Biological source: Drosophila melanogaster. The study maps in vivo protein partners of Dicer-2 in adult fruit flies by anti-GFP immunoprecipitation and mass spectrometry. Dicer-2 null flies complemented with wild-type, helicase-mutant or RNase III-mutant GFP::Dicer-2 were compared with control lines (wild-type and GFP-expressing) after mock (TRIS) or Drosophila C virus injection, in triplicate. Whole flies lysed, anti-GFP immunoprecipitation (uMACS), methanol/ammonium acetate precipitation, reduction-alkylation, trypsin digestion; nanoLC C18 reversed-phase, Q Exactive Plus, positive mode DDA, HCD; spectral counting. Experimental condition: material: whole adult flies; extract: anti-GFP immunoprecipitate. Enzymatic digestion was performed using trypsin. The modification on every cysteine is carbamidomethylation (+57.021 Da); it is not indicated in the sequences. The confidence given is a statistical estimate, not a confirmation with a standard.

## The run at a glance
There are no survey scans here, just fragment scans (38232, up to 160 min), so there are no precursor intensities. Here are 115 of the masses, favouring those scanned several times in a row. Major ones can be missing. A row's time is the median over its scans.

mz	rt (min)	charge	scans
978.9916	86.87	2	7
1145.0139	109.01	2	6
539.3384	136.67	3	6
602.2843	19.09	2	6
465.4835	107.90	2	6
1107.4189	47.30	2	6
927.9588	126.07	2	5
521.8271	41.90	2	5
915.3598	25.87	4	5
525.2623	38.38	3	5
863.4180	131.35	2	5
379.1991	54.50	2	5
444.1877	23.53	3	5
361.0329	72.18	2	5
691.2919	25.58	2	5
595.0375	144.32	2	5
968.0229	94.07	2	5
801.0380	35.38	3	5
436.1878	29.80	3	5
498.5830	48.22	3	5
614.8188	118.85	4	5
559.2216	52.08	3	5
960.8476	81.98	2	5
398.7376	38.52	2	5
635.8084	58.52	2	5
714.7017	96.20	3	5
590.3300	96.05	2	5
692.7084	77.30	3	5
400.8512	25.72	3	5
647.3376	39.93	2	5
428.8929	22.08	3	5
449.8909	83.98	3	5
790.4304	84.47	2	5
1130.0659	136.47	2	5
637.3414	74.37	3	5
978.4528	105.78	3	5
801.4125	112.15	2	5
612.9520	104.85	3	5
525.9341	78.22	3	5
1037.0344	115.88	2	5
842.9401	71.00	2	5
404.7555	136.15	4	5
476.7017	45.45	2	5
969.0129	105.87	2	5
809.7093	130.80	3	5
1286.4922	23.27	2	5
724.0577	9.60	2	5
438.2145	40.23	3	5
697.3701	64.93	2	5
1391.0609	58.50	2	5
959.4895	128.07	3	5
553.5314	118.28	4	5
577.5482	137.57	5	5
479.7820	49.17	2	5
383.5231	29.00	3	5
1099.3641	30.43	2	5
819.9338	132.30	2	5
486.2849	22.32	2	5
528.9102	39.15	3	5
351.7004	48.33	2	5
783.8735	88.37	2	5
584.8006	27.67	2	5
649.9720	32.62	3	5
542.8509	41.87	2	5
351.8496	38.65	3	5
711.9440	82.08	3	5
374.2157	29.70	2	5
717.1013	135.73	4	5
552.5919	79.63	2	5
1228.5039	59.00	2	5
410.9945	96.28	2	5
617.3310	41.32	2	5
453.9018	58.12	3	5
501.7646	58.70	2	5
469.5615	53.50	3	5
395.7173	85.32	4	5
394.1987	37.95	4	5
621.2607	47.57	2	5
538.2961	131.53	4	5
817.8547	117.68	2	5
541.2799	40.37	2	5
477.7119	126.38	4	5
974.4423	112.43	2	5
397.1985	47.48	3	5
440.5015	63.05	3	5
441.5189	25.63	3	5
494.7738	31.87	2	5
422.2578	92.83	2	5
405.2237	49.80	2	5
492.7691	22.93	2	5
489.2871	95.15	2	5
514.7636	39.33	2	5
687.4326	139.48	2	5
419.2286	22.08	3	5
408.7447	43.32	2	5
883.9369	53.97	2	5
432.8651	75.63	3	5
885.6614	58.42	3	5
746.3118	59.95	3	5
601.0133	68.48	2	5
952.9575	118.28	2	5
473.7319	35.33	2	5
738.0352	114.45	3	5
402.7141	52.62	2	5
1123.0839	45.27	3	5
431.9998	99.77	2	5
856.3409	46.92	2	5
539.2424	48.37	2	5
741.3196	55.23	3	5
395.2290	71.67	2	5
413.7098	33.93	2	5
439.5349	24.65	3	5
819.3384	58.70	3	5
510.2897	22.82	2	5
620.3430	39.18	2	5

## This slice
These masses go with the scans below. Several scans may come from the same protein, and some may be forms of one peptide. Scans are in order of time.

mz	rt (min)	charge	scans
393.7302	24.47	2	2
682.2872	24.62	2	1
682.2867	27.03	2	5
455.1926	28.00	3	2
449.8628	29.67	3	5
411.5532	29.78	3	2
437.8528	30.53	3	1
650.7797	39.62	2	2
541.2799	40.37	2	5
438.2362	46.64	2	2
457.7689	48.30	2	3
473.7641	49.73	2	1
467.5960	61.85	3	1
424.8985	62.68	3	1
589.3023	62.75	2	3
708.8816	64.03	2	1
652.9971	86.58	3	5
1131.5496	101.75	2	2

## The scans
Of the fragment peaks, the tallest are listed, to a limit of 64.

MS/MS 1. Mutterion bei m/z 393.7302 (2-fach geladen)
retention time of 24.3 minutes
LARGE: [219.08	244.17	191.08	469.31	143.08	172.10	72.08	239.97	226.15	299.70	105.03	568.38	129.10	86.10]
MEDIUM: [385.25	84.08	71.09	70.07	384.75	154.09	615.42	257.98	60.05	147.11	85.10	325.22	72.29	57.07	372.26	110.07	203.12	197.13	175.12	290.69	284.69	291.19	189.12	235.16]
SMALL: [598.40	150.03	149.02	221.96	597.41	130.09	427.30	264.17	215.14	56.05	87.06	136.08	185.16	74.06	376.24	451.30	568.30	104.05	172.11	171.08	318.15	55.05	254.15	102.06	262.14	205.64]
Labelled peaks: y1 +K 147.11, y2 +P 244.17, y3 +K 372.26, y4 +P 469.31, y4++ 235.16, y5 +V 568.38, y5++ 284.69, b2 +SM 219.08, b3 +V 318.15, y1-H2O 129.10, y1-NH3 130.09, y2-H2O 226.15, y4-H2O 451.30, a1 60.05, a2 191.08, internal-VP 197.13, internal-VPK 325.22, imm(P) 70.07, imm(V) 72.08, imm(K-NH3) 84.08, imm(M) 104.05
Top candidate: SMVPKPK
Confidence: 99%
Source protein: CG3509 protein (BigH1, Q8MSC4)

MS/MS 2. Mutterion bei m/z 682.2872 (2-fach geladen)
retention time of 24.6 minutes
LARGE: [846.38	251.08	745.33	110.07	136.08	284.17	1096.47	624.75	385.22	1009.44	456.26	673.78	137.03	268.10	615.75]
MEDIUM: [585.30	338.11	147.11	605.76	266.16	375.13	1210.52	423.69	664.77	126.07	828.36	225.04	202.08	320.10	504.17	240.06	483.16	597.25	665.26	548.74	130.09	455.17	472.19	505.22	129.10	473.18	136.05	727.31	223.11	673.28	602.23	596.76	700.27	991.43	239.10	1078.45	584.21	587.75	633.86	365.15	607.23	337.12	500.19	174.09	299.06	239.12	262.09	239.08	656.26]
Labelled peaks: y1 +K 147.11, y2 +H 284.17, y3 +T 385.22, y4 +A 456.26, y5 +E 585.30, y6 +C 745.33, y7 +T 846.38, y7++ 423.69, y8 +Y 1009.44, y8++ 505.22, y9 +S 1096.47, y9++ 548.74, y10 +N 1210.52, y10++ 605.76, b2 +H(+15.99)N 268.10, y1-H2O 129.10, y1-NH3 130.09, y2-H2O 266.16, y6-H2O 727.31, y7-H2O 828.36, y8-H2O 991.43, y9-H2O 1078.45, y10-H2O++ 596.76, y10-NH3++ 597.25, b2-NH3 251.08, b3-H2O 337.12, b3-NH3 338.11, b4-H2O 500.19, a1 126.07, precursor-H2O++ 673.28, precursor-NH3++ 673.78, internal-NS-CO 174.09, internal-NS 202.08, internal-TH 239.12, internal-TC 262.09, internal-NSY 365.15, imm(H) 110.07, imm(Y) 136.08
Top candidate: H(+15.99)NSYTCEATHK
Confidence: 90%

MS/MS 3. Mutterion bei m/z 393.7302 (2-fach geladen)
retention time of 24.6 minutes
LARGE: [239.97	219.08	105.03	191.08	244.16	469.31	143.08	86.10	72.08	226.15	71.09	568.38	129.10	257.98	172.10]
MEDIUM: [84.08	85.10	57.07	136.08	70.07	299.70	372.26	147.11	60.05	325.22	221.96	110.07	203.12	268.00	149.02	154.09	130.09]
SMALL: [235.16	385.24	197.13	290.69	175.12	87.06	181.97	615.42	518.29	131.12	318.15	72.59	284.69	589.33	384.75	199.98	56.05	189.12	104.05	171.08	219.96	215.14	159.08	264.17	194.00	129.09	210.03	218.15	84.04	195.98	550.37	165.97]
The same precursor as scan 1 and at about the same time. Recurring here: scan 1's b3, y1, y2, y3, y4, y4++, y5 and y5++.
Labelled peaks: y1 +K 147.11, y2 +P 244.16, y3 +K 372.26, y4 +P 469.31, y4++ 235.16, y5 +V 568.38, y5++ 284.69, b2 +SM 219.08, b3 +V 318.15, y1-H2O 129.10, y1-NH3 130.09, y2-H2O 226.15, a1 60.05, a2 191.08, internal-VP 197.13, internal-VPK 325.22, imm(P) 70.07, imm(V) 72.08, imm(K-NH3) 84.08, imm(M) 104.05
Top candidate: SMVPKPK
Confidence: 99%
Source protein: CG3509 protein (BigH1, Q8MSC4)

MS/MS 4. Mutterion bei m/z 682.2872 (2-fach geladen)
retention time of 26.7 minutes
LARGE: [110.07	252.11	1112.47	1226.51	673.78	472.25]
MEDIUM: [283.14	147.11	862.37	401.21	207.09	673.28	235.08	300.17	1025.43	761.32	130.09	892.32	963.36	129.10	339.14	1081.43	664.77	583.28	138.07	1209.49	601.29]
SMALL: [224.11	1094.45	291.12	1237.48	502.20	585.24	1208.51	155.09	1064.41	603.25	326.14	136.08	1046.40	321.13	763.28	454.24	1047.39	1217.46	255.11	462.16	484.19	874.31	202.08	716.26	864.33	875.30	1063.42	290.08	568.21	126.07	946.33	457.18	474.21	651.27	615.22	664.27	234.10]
Labelled peaks: y1 +K 147.11, y2 +H(+15.99) 300.17, y3 +T 401.21, y4 +A 472.25, y5 +E 601.29, y6 +C 761.32, y7 +T 862.37, y8 +Y 1025.43, y9 +S 1112.47, y10 +N 1226.51, b2 +HN 252.11, b3 +S 339.14, b4 +Y 502.20, b5 +T 603.25, b6 +C 763.28, b7 +E 892.32, b8 +A 963.36, b9 +T 1064.41, b10 +H(+15.99) 1217.46, y1-H2O 129.10, y1-NH3 130.09, y2-NH3 283.14, y4-H2O 454.24, y5-H2O 583.28, y9-H2O 1094.45, y10-H2O 1208.51, y10-NH3 1209.49, b2-H2O 234.10, b2-NH3 235.08, b3-H2O 321.13, b4-H2O 484.19, b5-H2O 585.24, b7-H2O 874.31, b7-NH3 875.30, b8-NH3 946.33, b9-H2O 1046.40, b9-NH3 1047.39, a2 224.11, a4 474.21, a7 864.33, precursor-H2O++ 673.28, precursor-NH3++ 673.78, internal-NS 202.08, internal-TH(+15.99) 255.11, internal-CE 290.08, internal-ATH(+15.99) 326.14, internal-TCEA 462.16, imm(H) 110.07, imm(Y) 136.08
Top candidate: HNSYTCEATH(+15.99)K
Confidence: 90%

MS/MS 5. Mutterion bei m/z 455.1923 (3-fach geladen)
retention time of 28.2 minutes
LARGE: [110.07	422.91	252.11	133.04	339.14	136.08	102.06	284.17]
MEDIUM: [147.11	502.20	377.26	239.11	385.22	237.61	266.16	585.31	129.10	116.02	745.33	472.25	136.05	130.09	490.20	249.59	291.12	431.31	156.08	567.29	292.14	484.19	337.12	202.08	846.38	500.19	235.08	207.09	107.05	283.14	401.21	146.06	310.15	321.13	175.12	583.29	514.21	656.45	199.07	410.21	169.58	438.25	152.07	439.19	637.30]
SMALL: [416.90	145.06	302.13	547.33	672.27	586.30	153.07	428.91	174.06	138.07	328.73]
Labelled peaks: none
Top candidate: none found

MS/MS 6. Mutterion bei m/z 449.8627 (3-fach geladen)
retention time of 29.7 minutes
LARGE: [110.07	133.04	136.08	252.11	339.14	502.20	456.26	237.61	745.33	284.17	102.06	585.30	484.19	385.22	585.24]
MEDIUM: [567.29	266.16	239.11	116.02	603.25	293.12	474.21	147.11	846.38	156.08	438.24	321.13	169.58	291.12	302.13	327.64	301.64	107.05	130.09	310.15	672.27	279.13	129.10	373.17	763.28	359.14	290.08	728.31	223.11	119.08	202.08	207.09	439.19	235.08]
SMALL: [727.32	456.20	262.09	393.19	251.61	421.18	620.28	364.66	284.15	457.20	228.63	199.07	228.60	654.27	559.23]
Compared with scan 2, the neutral mass is about 15.99 Da lighter. The peaks in common include scan 2's y1, y2, y3, y4, y5, y6 and y7. Shifted by that mass: that scan's b2 to 252.11.
Labelled peaks: y1 +K 147.11, y2 +H 284.17, y3 +T 385.22, y4 +A 456.26, y4++ 228.63, y5 +E 585.30, y6 +C 745.33, y6++ 373.17, y7 +T 846.38, b2 +HN 252.11, b3 +S 339.14, b4 +Y 502.20, b4++ 251.61, b5 +T 603.25, b5++ 302.13, b6 +C 763.28, y1-H2O 129.10, y1-NH3 130.09, y2-H2O 266.16, y4-H2O 438.24, y5-H2O 567.29, y5-H2O++ 284.15, y6-H2O 727.32, y6-NH3++ 364.66, b2-NH3 235.08, b3-H2O 321.13, b4-H2O 484.19, b5-H2O 585.24, b5-H2O++ 293.12, a4 474.21, internal-NS 202.08, internal-TH 239.11, internal-TC 262.09, internal-CE 290.08, internal-ATH 310.15, internal-EATH 439.19, imm(E) 102.06, imm(H) 110.07, imm(C(cam)) 133.04, imm(Y) 136.08
Top candidate: HNSYTCEATHK
Confidence: 99%

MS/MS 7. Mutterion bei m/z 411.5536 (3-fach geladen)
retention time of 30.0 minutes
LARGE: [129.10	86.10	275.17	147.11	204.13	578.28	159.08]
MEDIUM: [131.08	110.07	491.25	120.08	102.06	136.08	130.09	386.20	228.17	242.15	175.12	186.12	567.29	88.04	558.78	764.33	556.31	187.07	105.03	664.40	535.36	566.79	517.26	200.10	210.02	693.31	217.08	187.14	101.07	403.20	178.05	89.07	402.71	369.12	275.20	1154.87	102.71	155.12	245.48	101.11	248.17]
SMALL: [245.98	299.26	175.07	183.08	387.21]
Labelled peaks: y1 +K 147.11, y2 +G 204.13, y3 +A 275.17, y5 +SE 491.25, y6 +S 578.28, y7 +D 693.31, y11++ 567.29, b2 +VK 228.17, y1-H2O 129.10, y1-NH3 130.09, y2-H2O 186.12, y4-H2O 386.20, y11-NH3++ 558.78, imm(L/I) 86.10, imm(D) 88.04, imm(Q) 101.07, imm(K) 101.11, imm(E) 102.06
Top candidate: VKLQADSSEAGK
Confidence: 99%
Source protein: CG3509 protein (BigH1, Q8MSC4)

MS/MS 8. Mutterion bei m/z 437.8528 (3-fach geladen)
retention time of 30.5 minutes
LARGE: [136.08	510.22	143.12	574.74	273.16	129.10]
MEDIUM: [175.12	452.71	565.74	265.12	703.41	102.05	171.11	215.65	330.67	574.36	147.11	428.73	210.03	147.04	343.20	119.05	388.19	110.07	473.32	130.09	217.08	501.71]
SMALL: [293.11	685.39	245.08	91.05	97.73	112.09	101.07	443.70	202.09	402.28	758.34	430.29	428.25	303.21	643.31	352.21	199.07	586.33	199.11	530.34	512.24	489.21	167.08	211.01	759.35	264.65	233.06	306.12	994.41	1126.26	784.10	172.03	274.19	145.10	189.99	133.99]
Labelled peaks: y1 +R 175.12, y2 +V 274.19, y3 +R 430.29, y3++ 215.65, y4++ +D 273.16, y5++ +D 330.67, y6++ +D 388.19, y7++ +E 452.71, y8++ +D 510.22, y9++ +E 574.74, b2 +YE 293.11, y4-NH3++ 264.65, y5-NH3 643.31, y6-NH3 758.34, y7-H2O++ 443.70, y8-NH3++ 501.71, y9-H2O++ 565.74, a2 265.12, internal-ED-CO 217.08, internal-ED 245.08, imm(E) 102.05, imm(R-NH3) 112.09, imm(Y) 136.08
Top candidate: YEDEDDDRVR
Confidence: 99%
Source protein: Serine/arginine-rich splicing factor x16 (x16, Q9V3V0)

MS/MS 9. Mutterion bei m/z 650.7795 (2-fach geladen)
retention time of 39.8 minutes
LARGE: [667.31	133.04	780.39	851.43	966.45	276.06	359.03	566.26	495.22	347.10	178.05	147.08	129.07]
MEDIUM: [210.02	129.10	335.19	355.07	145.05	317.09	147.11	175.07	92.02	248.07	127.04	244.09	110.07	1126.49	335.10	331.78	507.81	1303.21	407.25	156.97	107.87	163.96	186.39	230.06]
Labelled peaks: y1 +K 147.11, y3 +ST 335.19, y4 +C 495.22, y5 +A 566.26, y6 +T 667.31, y7 +L 780.39, y8 +A 851.43, y9 +D 966.45, y10 +C 1126.49, b2 +SS 175.07, b3 +C 335.10, y1-H2O 129.10, b3-H2O 317.09, a2 147.08, internal-SC-H2O 230.06, internal-SC 248.07, internal-CD 276.06, internal-CDA 347.10, imm(C(cam)) 133.04
Top candidate: SSCDALTACSTK
Confidence: 99%
Source protein: RE12410p (Dmel\CG10911, Q7JW48)

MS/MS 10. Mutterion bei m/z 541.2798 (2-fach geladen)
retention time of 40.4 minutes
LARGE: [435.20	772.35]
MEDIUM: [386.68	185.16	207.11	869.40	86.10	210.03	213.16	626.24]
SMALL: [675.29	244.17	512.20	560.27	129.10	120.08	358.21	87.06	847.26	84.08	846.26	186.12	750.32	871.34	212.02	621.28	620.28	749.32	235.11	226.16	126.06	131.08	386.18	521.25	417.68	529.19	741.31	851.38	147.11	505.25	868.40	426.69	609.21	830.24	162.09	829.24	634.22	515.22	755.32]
Labelled peaks: y1 +K 147.11, y2 +P 244.17, y3 +N 358.21, y5 +SD 560.27, y6 +D 675.29, y7 +P 772.35, y7++ 386.68, y8 +P 869.40, y8++ 435.20, b2 +LV 213.16, y1-H2O 129.10, y2-H2O 226.16, y7-NH3 755.32, y8-H2O 851.38, y8-NH3++ 426.69, a2 185.16, internal-PPDSD 512.20, internal-PDSDN 529.19, internal-PPDSDN 626.24, imm(K-NH3) 84.08, imm(L/I) 86.10, imm(N) 87.06
Top candidate: LVPPDSDNPK
Confidence: 99%
Source protein: CG3509 protein (BigH1, Q8MSC4)

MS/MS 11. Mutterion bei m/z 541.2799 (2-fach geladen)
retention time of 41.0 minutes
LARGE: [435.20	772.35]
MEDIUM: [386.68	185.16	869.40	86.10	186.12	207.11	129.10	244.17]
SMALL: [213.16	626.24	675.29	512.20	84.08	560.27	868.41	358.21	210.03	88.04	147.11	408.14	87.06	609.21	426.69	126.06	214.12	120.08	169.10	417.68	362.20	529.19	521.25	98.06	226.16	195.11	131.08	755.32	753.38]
The same precursor as scan 10. Shared peaks include scan 10's y2, y3, y5, y6, y7, y7++, y8 and y8++.
Labelled peaks: y1 +K 147.11, y2 +P 244.17, y3 +N 358.21, y5 +SD 560.27, y6 +D 675.29, y7 +P 772.35, y7++ 386.68, y8 +P 869.40, y8++ 435.20, b2 +LV 213.16, y1-H2O 129.10, y2-H2O 226.16, y7-NH3 755.32, y8-NH3++ 426.69, a2 185.16, internal-PP 195.11, internal-PPDSD 512.20, internal-PDSDN 529.19, internal-PPDSDN 626.24, imm(K-NH3) 84.08, imm(L/I) 86.10, imm(N) 87.06, imm(D) 88.04
Top candidate: LVPPDSDNPK
Confidence: 99%
Source protein: CG3509 protein (BigH1, Q8MSC4)

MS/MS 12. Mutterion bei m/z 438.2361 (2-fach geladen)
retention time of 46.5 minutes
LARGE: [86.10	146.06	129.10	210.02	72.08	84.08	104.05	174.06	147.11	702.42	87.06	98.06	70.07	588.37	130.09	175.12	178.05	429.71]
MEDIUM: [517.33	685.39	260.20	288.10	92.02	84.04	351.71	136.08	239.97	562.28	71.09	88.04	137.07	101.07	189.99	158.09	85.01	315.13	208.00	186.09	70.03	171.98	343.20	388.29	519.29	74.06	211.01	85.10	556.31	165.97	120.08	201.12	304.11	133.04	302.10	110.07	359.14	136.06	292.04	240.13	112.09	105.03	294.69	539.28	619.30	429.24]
Labelled peaks: y1 +K 147.11, y2 +L 260.20, y3 +K 388.29, y4 +E 517.33, y5 +A 588.37, y5++ 294.69, y6 +N 702.42, y6++ 351.71, b1 +(+42.01)-M 174.06, b2 +N 288.10, b3 +A 359.14, y1-H2O 129.10, y1-NH3 130.09, y6-NH3 685.39, y6-NH3++ 343.20, a1 146.06, internal-NA-CO 158.09, internal-NA 186.09, internal-NAE 315.13, imm(E-H2O) 84.04, imm(K-NH3) 84.08, imm(L/I) 86.10, imm(N) 87.06, imm(M) 104.05
Top candidate: (+42.01)-MNAEKLK
Confidence: 99%
Source protein: Transcription factor BTF3 (bic, Q9U9Q7)

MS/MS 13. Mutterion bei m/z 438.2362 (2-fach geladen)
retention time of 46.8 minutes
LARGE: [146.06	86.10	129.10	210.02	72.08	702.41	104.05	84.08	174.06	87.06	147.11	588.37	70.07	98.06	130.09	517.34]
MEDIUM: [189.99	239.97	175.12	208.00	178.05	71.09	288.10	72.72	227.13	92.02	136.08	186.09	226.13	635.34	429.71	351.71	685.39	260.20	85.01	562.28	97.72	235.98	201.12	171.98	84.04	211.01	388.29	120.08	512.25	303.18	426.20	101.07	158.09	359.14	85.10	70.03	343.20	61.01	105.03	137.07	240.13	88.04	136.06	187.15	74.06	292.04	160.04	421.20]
The same precursor as scan 12 and at about the same time. Recurring here: scan 12's b3, y1, y2, y3, y4, y5, y6 and y6++.
Labelled peaks: y1 +K 147.11, y2 +L 260.20, y3 +K 388.29, y4 +E 517.34, y5 +A 588.37, y6 +N 702.41, y6++ 351.71, b1 +(+42.01)-M 174.06, b2 +N 288.10, b3 +A 359.14, y1-H2O 129.10, y1-NH3 130.09, y6-NH3 685.39, y6-NH3++ 343.20, a1 146.06, imm(E-H2O) 84.04, imm(K-NH3) 84.08, imm(L/I) 86.10, imm(N) 87.06, imm(M) 104.05
Top candidate: (+42.01)-MNAEKLK
Confidence: 99%
Source protein: Transcription factor BTF3 (bic, Q9U9Q7)

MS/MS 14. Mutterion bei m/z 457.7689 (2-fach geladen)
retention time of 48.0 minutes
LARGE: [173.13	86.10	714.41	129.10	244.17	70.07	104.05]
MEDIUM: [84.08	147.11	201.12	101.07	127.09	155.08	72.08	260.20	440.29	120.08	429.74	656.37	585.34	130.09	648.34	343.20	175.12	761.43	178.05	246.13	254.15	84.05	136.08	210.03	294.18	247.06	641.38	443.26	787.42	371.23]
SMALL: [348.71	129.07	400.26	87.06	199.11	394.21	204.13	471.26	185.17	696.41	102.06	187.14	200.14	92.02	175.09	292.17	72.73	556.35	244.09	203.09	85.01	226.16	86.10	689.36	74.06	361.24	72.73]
Labelled peaks: y1 +K 147.11, y2 +P 244.17, y4 +AQ 443.26, y7 +GTL 714.41, b2 +SI 201.12, y1-H2O 129.10, y1-NH3 130.09, y2-H2O 226.16, y7-H2O 696.41, y7-H2O++ 348.71, a2 173.13, internal-GTLA 343.20, imm(P) 70.07, imm(T) 74.06, imm(Q-NH3) 84.05, imm(K-NH3) 84.08, imm(L/I) 86.10, imm(Q) 101.07
Top candidate: SIGTLAQPK
Confidence: 98%
Source protein: CG3509 protein (BigH1, Q8MSC4)

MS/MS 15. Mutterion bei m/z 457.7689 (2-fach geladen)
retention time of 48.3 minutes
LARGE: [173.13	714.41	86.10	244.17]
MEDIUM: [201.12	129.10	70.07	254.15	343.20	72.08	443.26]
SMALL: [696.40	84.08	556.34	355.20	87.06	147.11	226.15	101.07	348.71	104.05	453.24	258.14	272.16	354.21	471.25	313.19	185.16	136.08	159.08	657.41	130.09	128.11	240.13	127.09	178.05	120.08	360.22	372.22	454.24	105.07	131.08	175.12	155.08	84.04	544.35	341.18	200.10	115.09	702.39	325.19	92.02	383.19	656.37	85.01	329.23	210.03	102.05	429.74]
The same precursor as scan 14 and at about the same time. The peaks in common include that scan's b2, y1, y2, y4 and y7.
Labelled peaks: y1 +K 147.11, y2 +P 244.17, y3 +Q 372.22, y4 +A 443.26, y5 +L 556.34, y7 +GT 714.41, b2 +SI 201.12, b3 +G 258.14, y1-H2O 129.10, y1-NH3 130.09, y2-H2O 226.15, y3-H2O 354.21, y3-NH3 355.20, y7-H2O 696.40, y7-H2O++ 348.71, b3-H2O 240.13, b4-H2O 341.18, a2 173.13, internal-GT-CO 131.08, internal-GT 159.08, internal-AQ 200.10, internal-IGT-H2O 254.15, internal-IGT 272.16, internal-LAQ 313.19, internal-GTLA 343.20, imm(P) 70.07, imm(Q-NH3) 84.04, imm(K-NH3) 84.08, imm(L/I) 86.10, imm(Q) 101.07
Top candidate: SIGTLAQPK
Confidence: 99%
Source protein: CG3509 protein (BigH1, Q8MSC4)

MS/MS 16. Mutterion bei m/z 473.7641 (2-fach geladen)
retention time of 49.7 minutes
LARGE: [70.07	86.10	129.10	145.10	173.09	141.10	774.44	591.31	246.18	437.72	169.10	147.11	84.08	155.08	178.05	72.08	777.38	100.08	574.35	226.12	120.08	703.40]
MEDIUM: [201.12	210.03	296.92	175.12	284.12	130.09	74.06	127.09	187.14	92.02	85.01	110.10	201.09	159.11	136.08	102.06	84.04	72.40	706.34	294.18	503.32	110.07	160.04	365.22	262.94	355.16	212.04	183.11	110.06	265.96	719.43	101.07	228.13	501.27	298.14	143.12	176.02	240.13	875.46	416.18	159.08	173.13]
Labelled peaks: y2 +KV 246.18, y5 +SGI 503.32, y6 +A 574.35, y7 +E 703.40, y8 +A 774.44, b2 +AT 173.09, y1-H2O 100.08, b2-H2O 155.08, b3-H2O 226.12, b4-H2O 355.16, a2 145.10, imm(V) 72.08, imm(T) 74.06, imm(E-H2O) 84.04, imm(K-NH3) 84.08, imm(L/I) 86.10, imm(E) 102.06
Top candidate: ATAEASGIKV
Confidence: 99%
Source protein: Ejaculatory bulb-specific protein 3 (EbpIII, Q9W1C9)
Probably mixed in: APADPEAFK/2 at m/z 473.24, with y1 147.11, b2 169.10, b3 240.13, y2 294.18, y3 365.22, y5 591.31, y6 706.34, y7 777.38

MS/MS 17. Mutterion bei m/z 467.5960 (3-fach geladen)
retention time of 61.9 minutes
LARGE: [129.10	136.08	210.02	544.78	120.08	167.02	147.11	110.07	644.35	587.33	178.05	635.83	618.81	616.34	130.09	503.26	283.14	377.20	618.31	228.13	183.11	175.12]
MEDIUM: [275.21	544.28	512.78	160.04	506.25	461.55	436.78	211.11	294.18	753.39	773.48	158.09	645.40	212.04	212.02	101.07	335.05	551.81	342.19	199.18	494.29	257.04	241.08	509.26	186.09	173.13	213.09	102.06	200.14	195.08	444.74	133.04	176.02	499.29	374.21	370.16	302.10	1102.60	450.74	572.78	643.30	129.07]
Labelled peaks: y1 +K 147.11, y2 +K 275.21, y5 +EQI 645.40, y6 +K 773.48, y7++ +V 436.78, y8++ +D 494.29, y9 +D 1102.60, y9++ 551.81, y10++ +A 587.33, y11++ +N 644.35, b2 +LN 228.13, y1-H2O 129.10, y1-NH3 130.09, y11-NH3++ 635.83, b2-NH3 211.11, a2 200.14, internal-ADD 302.10, internal-KEQI 499.29, imm(Q) 101.07, imm(E) 102.06
Top candidate: LNADDVKEQIKK
Confidence: 99%
Source protein: Small ribosomal subunit protein uS15 (RpS13, Q03334)

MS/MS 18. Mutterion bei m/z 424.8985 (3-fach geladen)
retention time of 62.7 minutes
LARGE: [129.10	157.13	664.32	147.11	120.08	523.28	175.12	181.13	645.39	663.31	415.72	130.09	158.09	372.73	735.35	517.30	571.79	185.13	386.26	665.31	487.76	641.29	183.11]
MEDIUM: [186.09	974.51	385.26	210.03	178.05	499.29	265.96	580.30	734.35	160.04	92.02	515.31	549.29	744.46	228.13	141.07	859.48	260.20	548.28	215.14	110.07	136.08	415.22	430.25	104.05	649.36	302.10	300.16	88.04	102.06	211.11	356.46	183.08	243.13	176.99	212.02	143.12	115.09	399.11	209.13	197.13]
Compared with scan 17, this peptide measures about 128.09 Da lighter. The peaks in common include scan 17's b2 and y1. Shifted by that mass, divided by the ion's charge: scan 17's y5 to 517.30 (y4 here), y6 to 645.39 (y5 here), y7++ to 372.73 (y6++ here), y8++ to 430.25 (y7++ here), y9 to 974.51 (y8 here).
Labelled peaks: y1 +K 147.11, y2 +I 260.20, y4 +EQ 517.30, y5 +K 645.39, y6 +V 744.46, y6++ 372.73, y7 +D 859.48, y7++ 430.25, y8 +D 974.51, y8++ 487.76, y9++ +A 523.28, y10++ +N 580.30, b2 +LN 228.13, y1-H2O 129.10, y1-NH3 130.09, y4-H2O 499.29, y10-NH3++ 571.79, b2-NH3 211.11, internal-ADD 302.10, imm(D) 88.04, imm(E) 102.06
Top candidate: LNADDVKEQIK
Confidence: 99%
Source protein: Small ribosomal subunit protein uS15 (RpS13, Q03334)

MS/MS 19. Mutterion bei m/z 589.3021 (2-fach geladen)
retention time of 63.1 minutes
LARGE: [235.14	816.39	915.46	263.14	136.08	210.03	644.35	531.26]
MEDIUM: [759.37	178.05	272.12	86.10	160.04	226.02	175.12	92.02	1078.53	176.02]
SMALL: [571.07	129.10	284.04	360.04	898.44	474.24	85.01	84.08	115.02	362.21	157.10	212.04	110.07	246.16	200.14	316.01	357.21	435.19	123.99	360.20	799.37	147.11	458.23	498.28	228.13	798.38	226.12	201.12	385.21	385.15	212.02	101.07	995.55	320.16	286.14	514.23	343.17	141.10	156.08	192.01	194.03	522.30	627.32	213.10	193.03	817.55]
Labelled peaks: y1 +R 175.12, y2 +A 246.16, y3 +N 360.20, y4 +N 474.24, y5 +G 531.26, y6 +L 644.35, y7 +D 759.37, y8 +G 816.39, y9 +V 915.46, y9++ 458.23, y10 +Y 1078.53, b2 +VY 263.14, b3 +V 362.21, y3-NH3 343.17, y5-NH3 514.23, y6-NH3 627.32, y8-H2O 798.38, y8-NH3 799.37, y9-NH3 898.44, a2 235.14, internal-VG-CO 129.10, internal-VG 157.10, internal-VGD 272.12, internal-GDL 286.14, internal-YVG 320.16, internal-VGDL 385.21, internal-YVGD 435.19, imm(L/I) 86.10, imm(Y) 136.08
Top candidate: VYVGDLGNNAR
Confidence: 99%
Source protein: Serine/arginine-rich splicing factor x16 (x16, Q9V3V0)

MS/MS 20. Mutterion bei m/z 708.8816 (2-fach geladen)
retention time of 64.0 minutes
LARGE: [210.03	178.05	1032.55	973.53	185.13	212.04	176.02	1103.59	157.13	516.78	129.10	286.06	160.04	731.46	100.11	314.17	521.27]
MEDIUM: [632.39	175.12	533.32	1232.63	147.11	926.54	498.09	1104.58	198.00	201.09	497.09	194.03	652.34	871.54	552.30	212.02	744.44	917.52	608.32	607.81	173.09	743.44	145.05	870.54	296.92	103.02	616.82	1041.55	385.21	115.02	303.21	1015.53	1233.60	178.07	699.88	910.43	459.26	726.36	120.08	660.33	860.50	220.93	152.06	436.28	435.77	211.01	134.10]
Labelled peaks: y1 +R 175.12, y2 +K 303.21, y4 +MV 533.32, y5 +V 632.39, y6 +V 731.46, y7 +E 860.50, y8 +G 917.52, y8++ 459.26, y9 +N(+0.98) 1032.55, y9++ 516.78, y10 +A 1103.59, y10++ 552.30, y11 +E 1232.63, y11++ 616.82, y12++ +A 652.34, b2 +LA 185.13, b3 +E 314.17, b4 +A 385.21, y9-NH3 1015.53, y11-H2O++ 607.81, y11-NH3++ 608.32, a2 157.13, precursor-H2O++ 699.88
Top candidate: LAEAN(+0.98)GEVVMVKR
Confidence: 99%
Source protein: CG3509 protein (BigH1, Q8MSC4)

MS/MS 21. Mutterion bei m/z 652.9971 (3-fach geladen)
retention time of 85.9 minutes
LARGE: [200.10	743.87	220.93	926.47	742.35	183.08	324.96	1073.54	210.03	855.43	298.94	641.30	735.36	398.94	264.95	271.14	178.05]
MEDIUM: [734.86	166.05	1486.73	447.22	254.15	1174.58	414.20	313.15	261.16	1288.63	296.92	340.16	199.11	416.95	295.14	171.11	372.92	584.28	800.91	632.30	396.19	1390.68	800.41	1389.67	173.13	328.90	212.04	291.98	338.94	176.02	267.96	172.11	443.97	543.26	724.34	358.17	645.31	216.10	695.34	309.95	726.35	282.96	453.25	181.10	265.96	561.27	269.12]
Labelled peaks: y2 +NK 261.16, y4 +GE 447.22, y5 +H 584.28, y6 +G 641.30, y7 +T 742.35, y8 +I 855.43, y9 +A 926.47, y10 +F 1073.54, y11 +T 1174.58, y12 +N 1288.63, y13 +T 1389.67, y13++ 695.34, y14 +P 1486.73, y14++ 743.87, y15++ +L 800.41, b2 +AQ 200.10, b3 +A 271.14, b4 +S 358.17, y7-H2O 724.34, y14-H2O++ 734.86, y14-NH3++ 735.36, b2-NH3 183.08, b4-H2O 340.16, b5-H2O 453.25, a2 172.11, internal-PT-CO 171.11, internal-PT-H2O 181.10, internal-PT 199.11, internal-TN 216.10, internal-PTN-H2O 295.14, internal-PTN 313.15, internal-PTNT 414.20, internal-PTNTF 561.27, internal-PTNTFA 632.30, y15++ 13C 800.91, y13 13C 1390.68
Top candidate: AQASLPTNTFAITGHGENK
Confidence: 99%
Source protein: Transcription factor BTF3 (bic, Q9U9Q7)

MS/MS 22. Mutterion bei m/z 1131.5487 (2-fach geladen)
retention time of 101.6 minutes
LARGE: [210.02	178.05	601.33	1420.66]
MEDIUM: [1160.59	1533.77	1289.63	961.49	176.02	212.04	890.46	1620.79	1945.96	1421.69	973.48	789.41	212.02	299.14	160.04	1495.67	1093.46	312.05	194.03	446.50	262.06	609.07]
Labelled peaks: y6 601.33, y8 +ST 789.41, y9 +T 890.46, y10 +A 961.49, y12 +AQ 1160.59, y13 +E 1289.63, y14 +M 1420.66, y15 +I 1533.77, y16 +S 1620.79, y19 +PDL 1945.96, b10 973.48, b4-H2O 299.14
Top candidate: GASTPDLSIMEAQATSTPQGATK
Confidence: 90%
Source protein: CG3509 protein (BigH1, Q8MSC4)

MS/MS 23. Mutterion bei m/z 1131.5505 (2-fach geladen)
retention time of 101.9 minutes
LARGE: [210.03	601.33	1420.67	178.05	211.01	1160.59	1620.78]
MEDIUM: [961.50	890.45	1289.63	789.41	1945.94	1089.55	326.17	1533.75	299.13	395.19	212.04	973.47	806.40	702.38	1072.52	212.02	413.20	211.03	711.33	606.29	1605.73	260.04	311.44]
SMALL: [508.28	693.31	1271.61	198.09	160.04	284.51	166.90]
The same precursor as scan 22 and at about the same time. The peaks in common include that scan's y9, y10, y12, y13, y14, y15, y16 and y19.
Labelled peaks: y6 601.33, y7 +T 702.38, y8 +S 789.41, y9 +T 890.45, y10 +A 961.50, y11 +Q 1089.55, y12 +A 1160.59, y13 +E 1289.63, y14 +M 1420.67, y15 +I 1533.75, y16 +S 1620.78, y19 +PDL 1945.94, b10 973.47, y11-NH3 1072.52, y13-H2O 1271.61, b3-H2O 198.09, b4-H2O 299.13, b8-H2O 711.33, internal-PDL 326.17, internal-PDLS 413.20
Top candidate: GASTPDLSIMEAQATSTPQGATK
Confidence: 99%
Source protein: CG3509 protein (BigH1, Q8MSC4)

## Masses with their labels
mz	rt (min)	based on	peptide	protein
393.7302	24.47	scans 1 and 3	SMVPKPK	BigH1
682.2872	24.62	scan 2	H(+15.99)NSYTCEATHK	-
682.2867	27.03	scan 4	HNSYTCEATH(+15.99)K	-
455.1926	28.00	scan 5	no label	-
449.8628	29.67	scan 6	HNSYTCEATHK	-
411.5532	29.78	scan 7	VKLQADSSEAGK	BigH1
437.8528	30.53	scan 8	YEDEDDDRVR	x16
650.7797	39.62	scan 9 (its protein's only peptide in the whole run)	SSCDALTACSTK	RE12410p (Q7JW48) (rests on one peptide)
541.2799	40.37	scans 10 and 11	LVPPDSDNPK	BigH1
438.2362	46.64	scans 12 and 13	(+42.01)-MNAEKLK	bic
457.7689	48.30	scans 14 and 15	SIGTLAQPK	BigH1
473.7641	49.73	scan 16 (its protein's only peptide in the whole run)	ATAEASGIKV	EbpIII (rests on one peptide)
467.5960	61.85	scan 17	LNADDVKEQIKK	RpS13
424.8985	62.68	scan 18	LNADDVKEQIK	RpS13
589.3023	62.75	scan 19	VYVGDLGNNAR	x16
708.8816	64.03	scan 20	LAEAN(+0.98)GEVVMVKR	BigH1
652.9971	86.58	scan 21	AQASLPTNTFAITGHGENK	bic
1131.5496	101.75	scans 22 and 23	GASTPDLSIMEAQATSTPQGATK	BigH1

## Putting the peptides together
- Scans 1, 3, 7, 10, 11, 14, 15, 20, 22 and 23: 6 peptides of CG3509 protein (BigH1, Q8MSC4). These scans cover residues 83-99, 151-163, 281-292, 299-307 and 324-346 of its 353 residues.
- Scans 8 and 19: 2 peptides of Serine/arginine-rich splicing factor x16 (x16, Q9V3V0). These scans cover residues 10-20 and 212-221 of its 258 residues.
- Scans 12, 13 and 21: 2 peptides of Transcription factor BTF3 (bic, Q9U9Q7). These scans cover residues 1-7 and 74-92 of its 169 residues.
- Scans 17 and 18: 2 peptides of Small ribosomal subunit protein uS15 (RpS13, Q03334). These scans cover residues 28-39 of its 151 residues.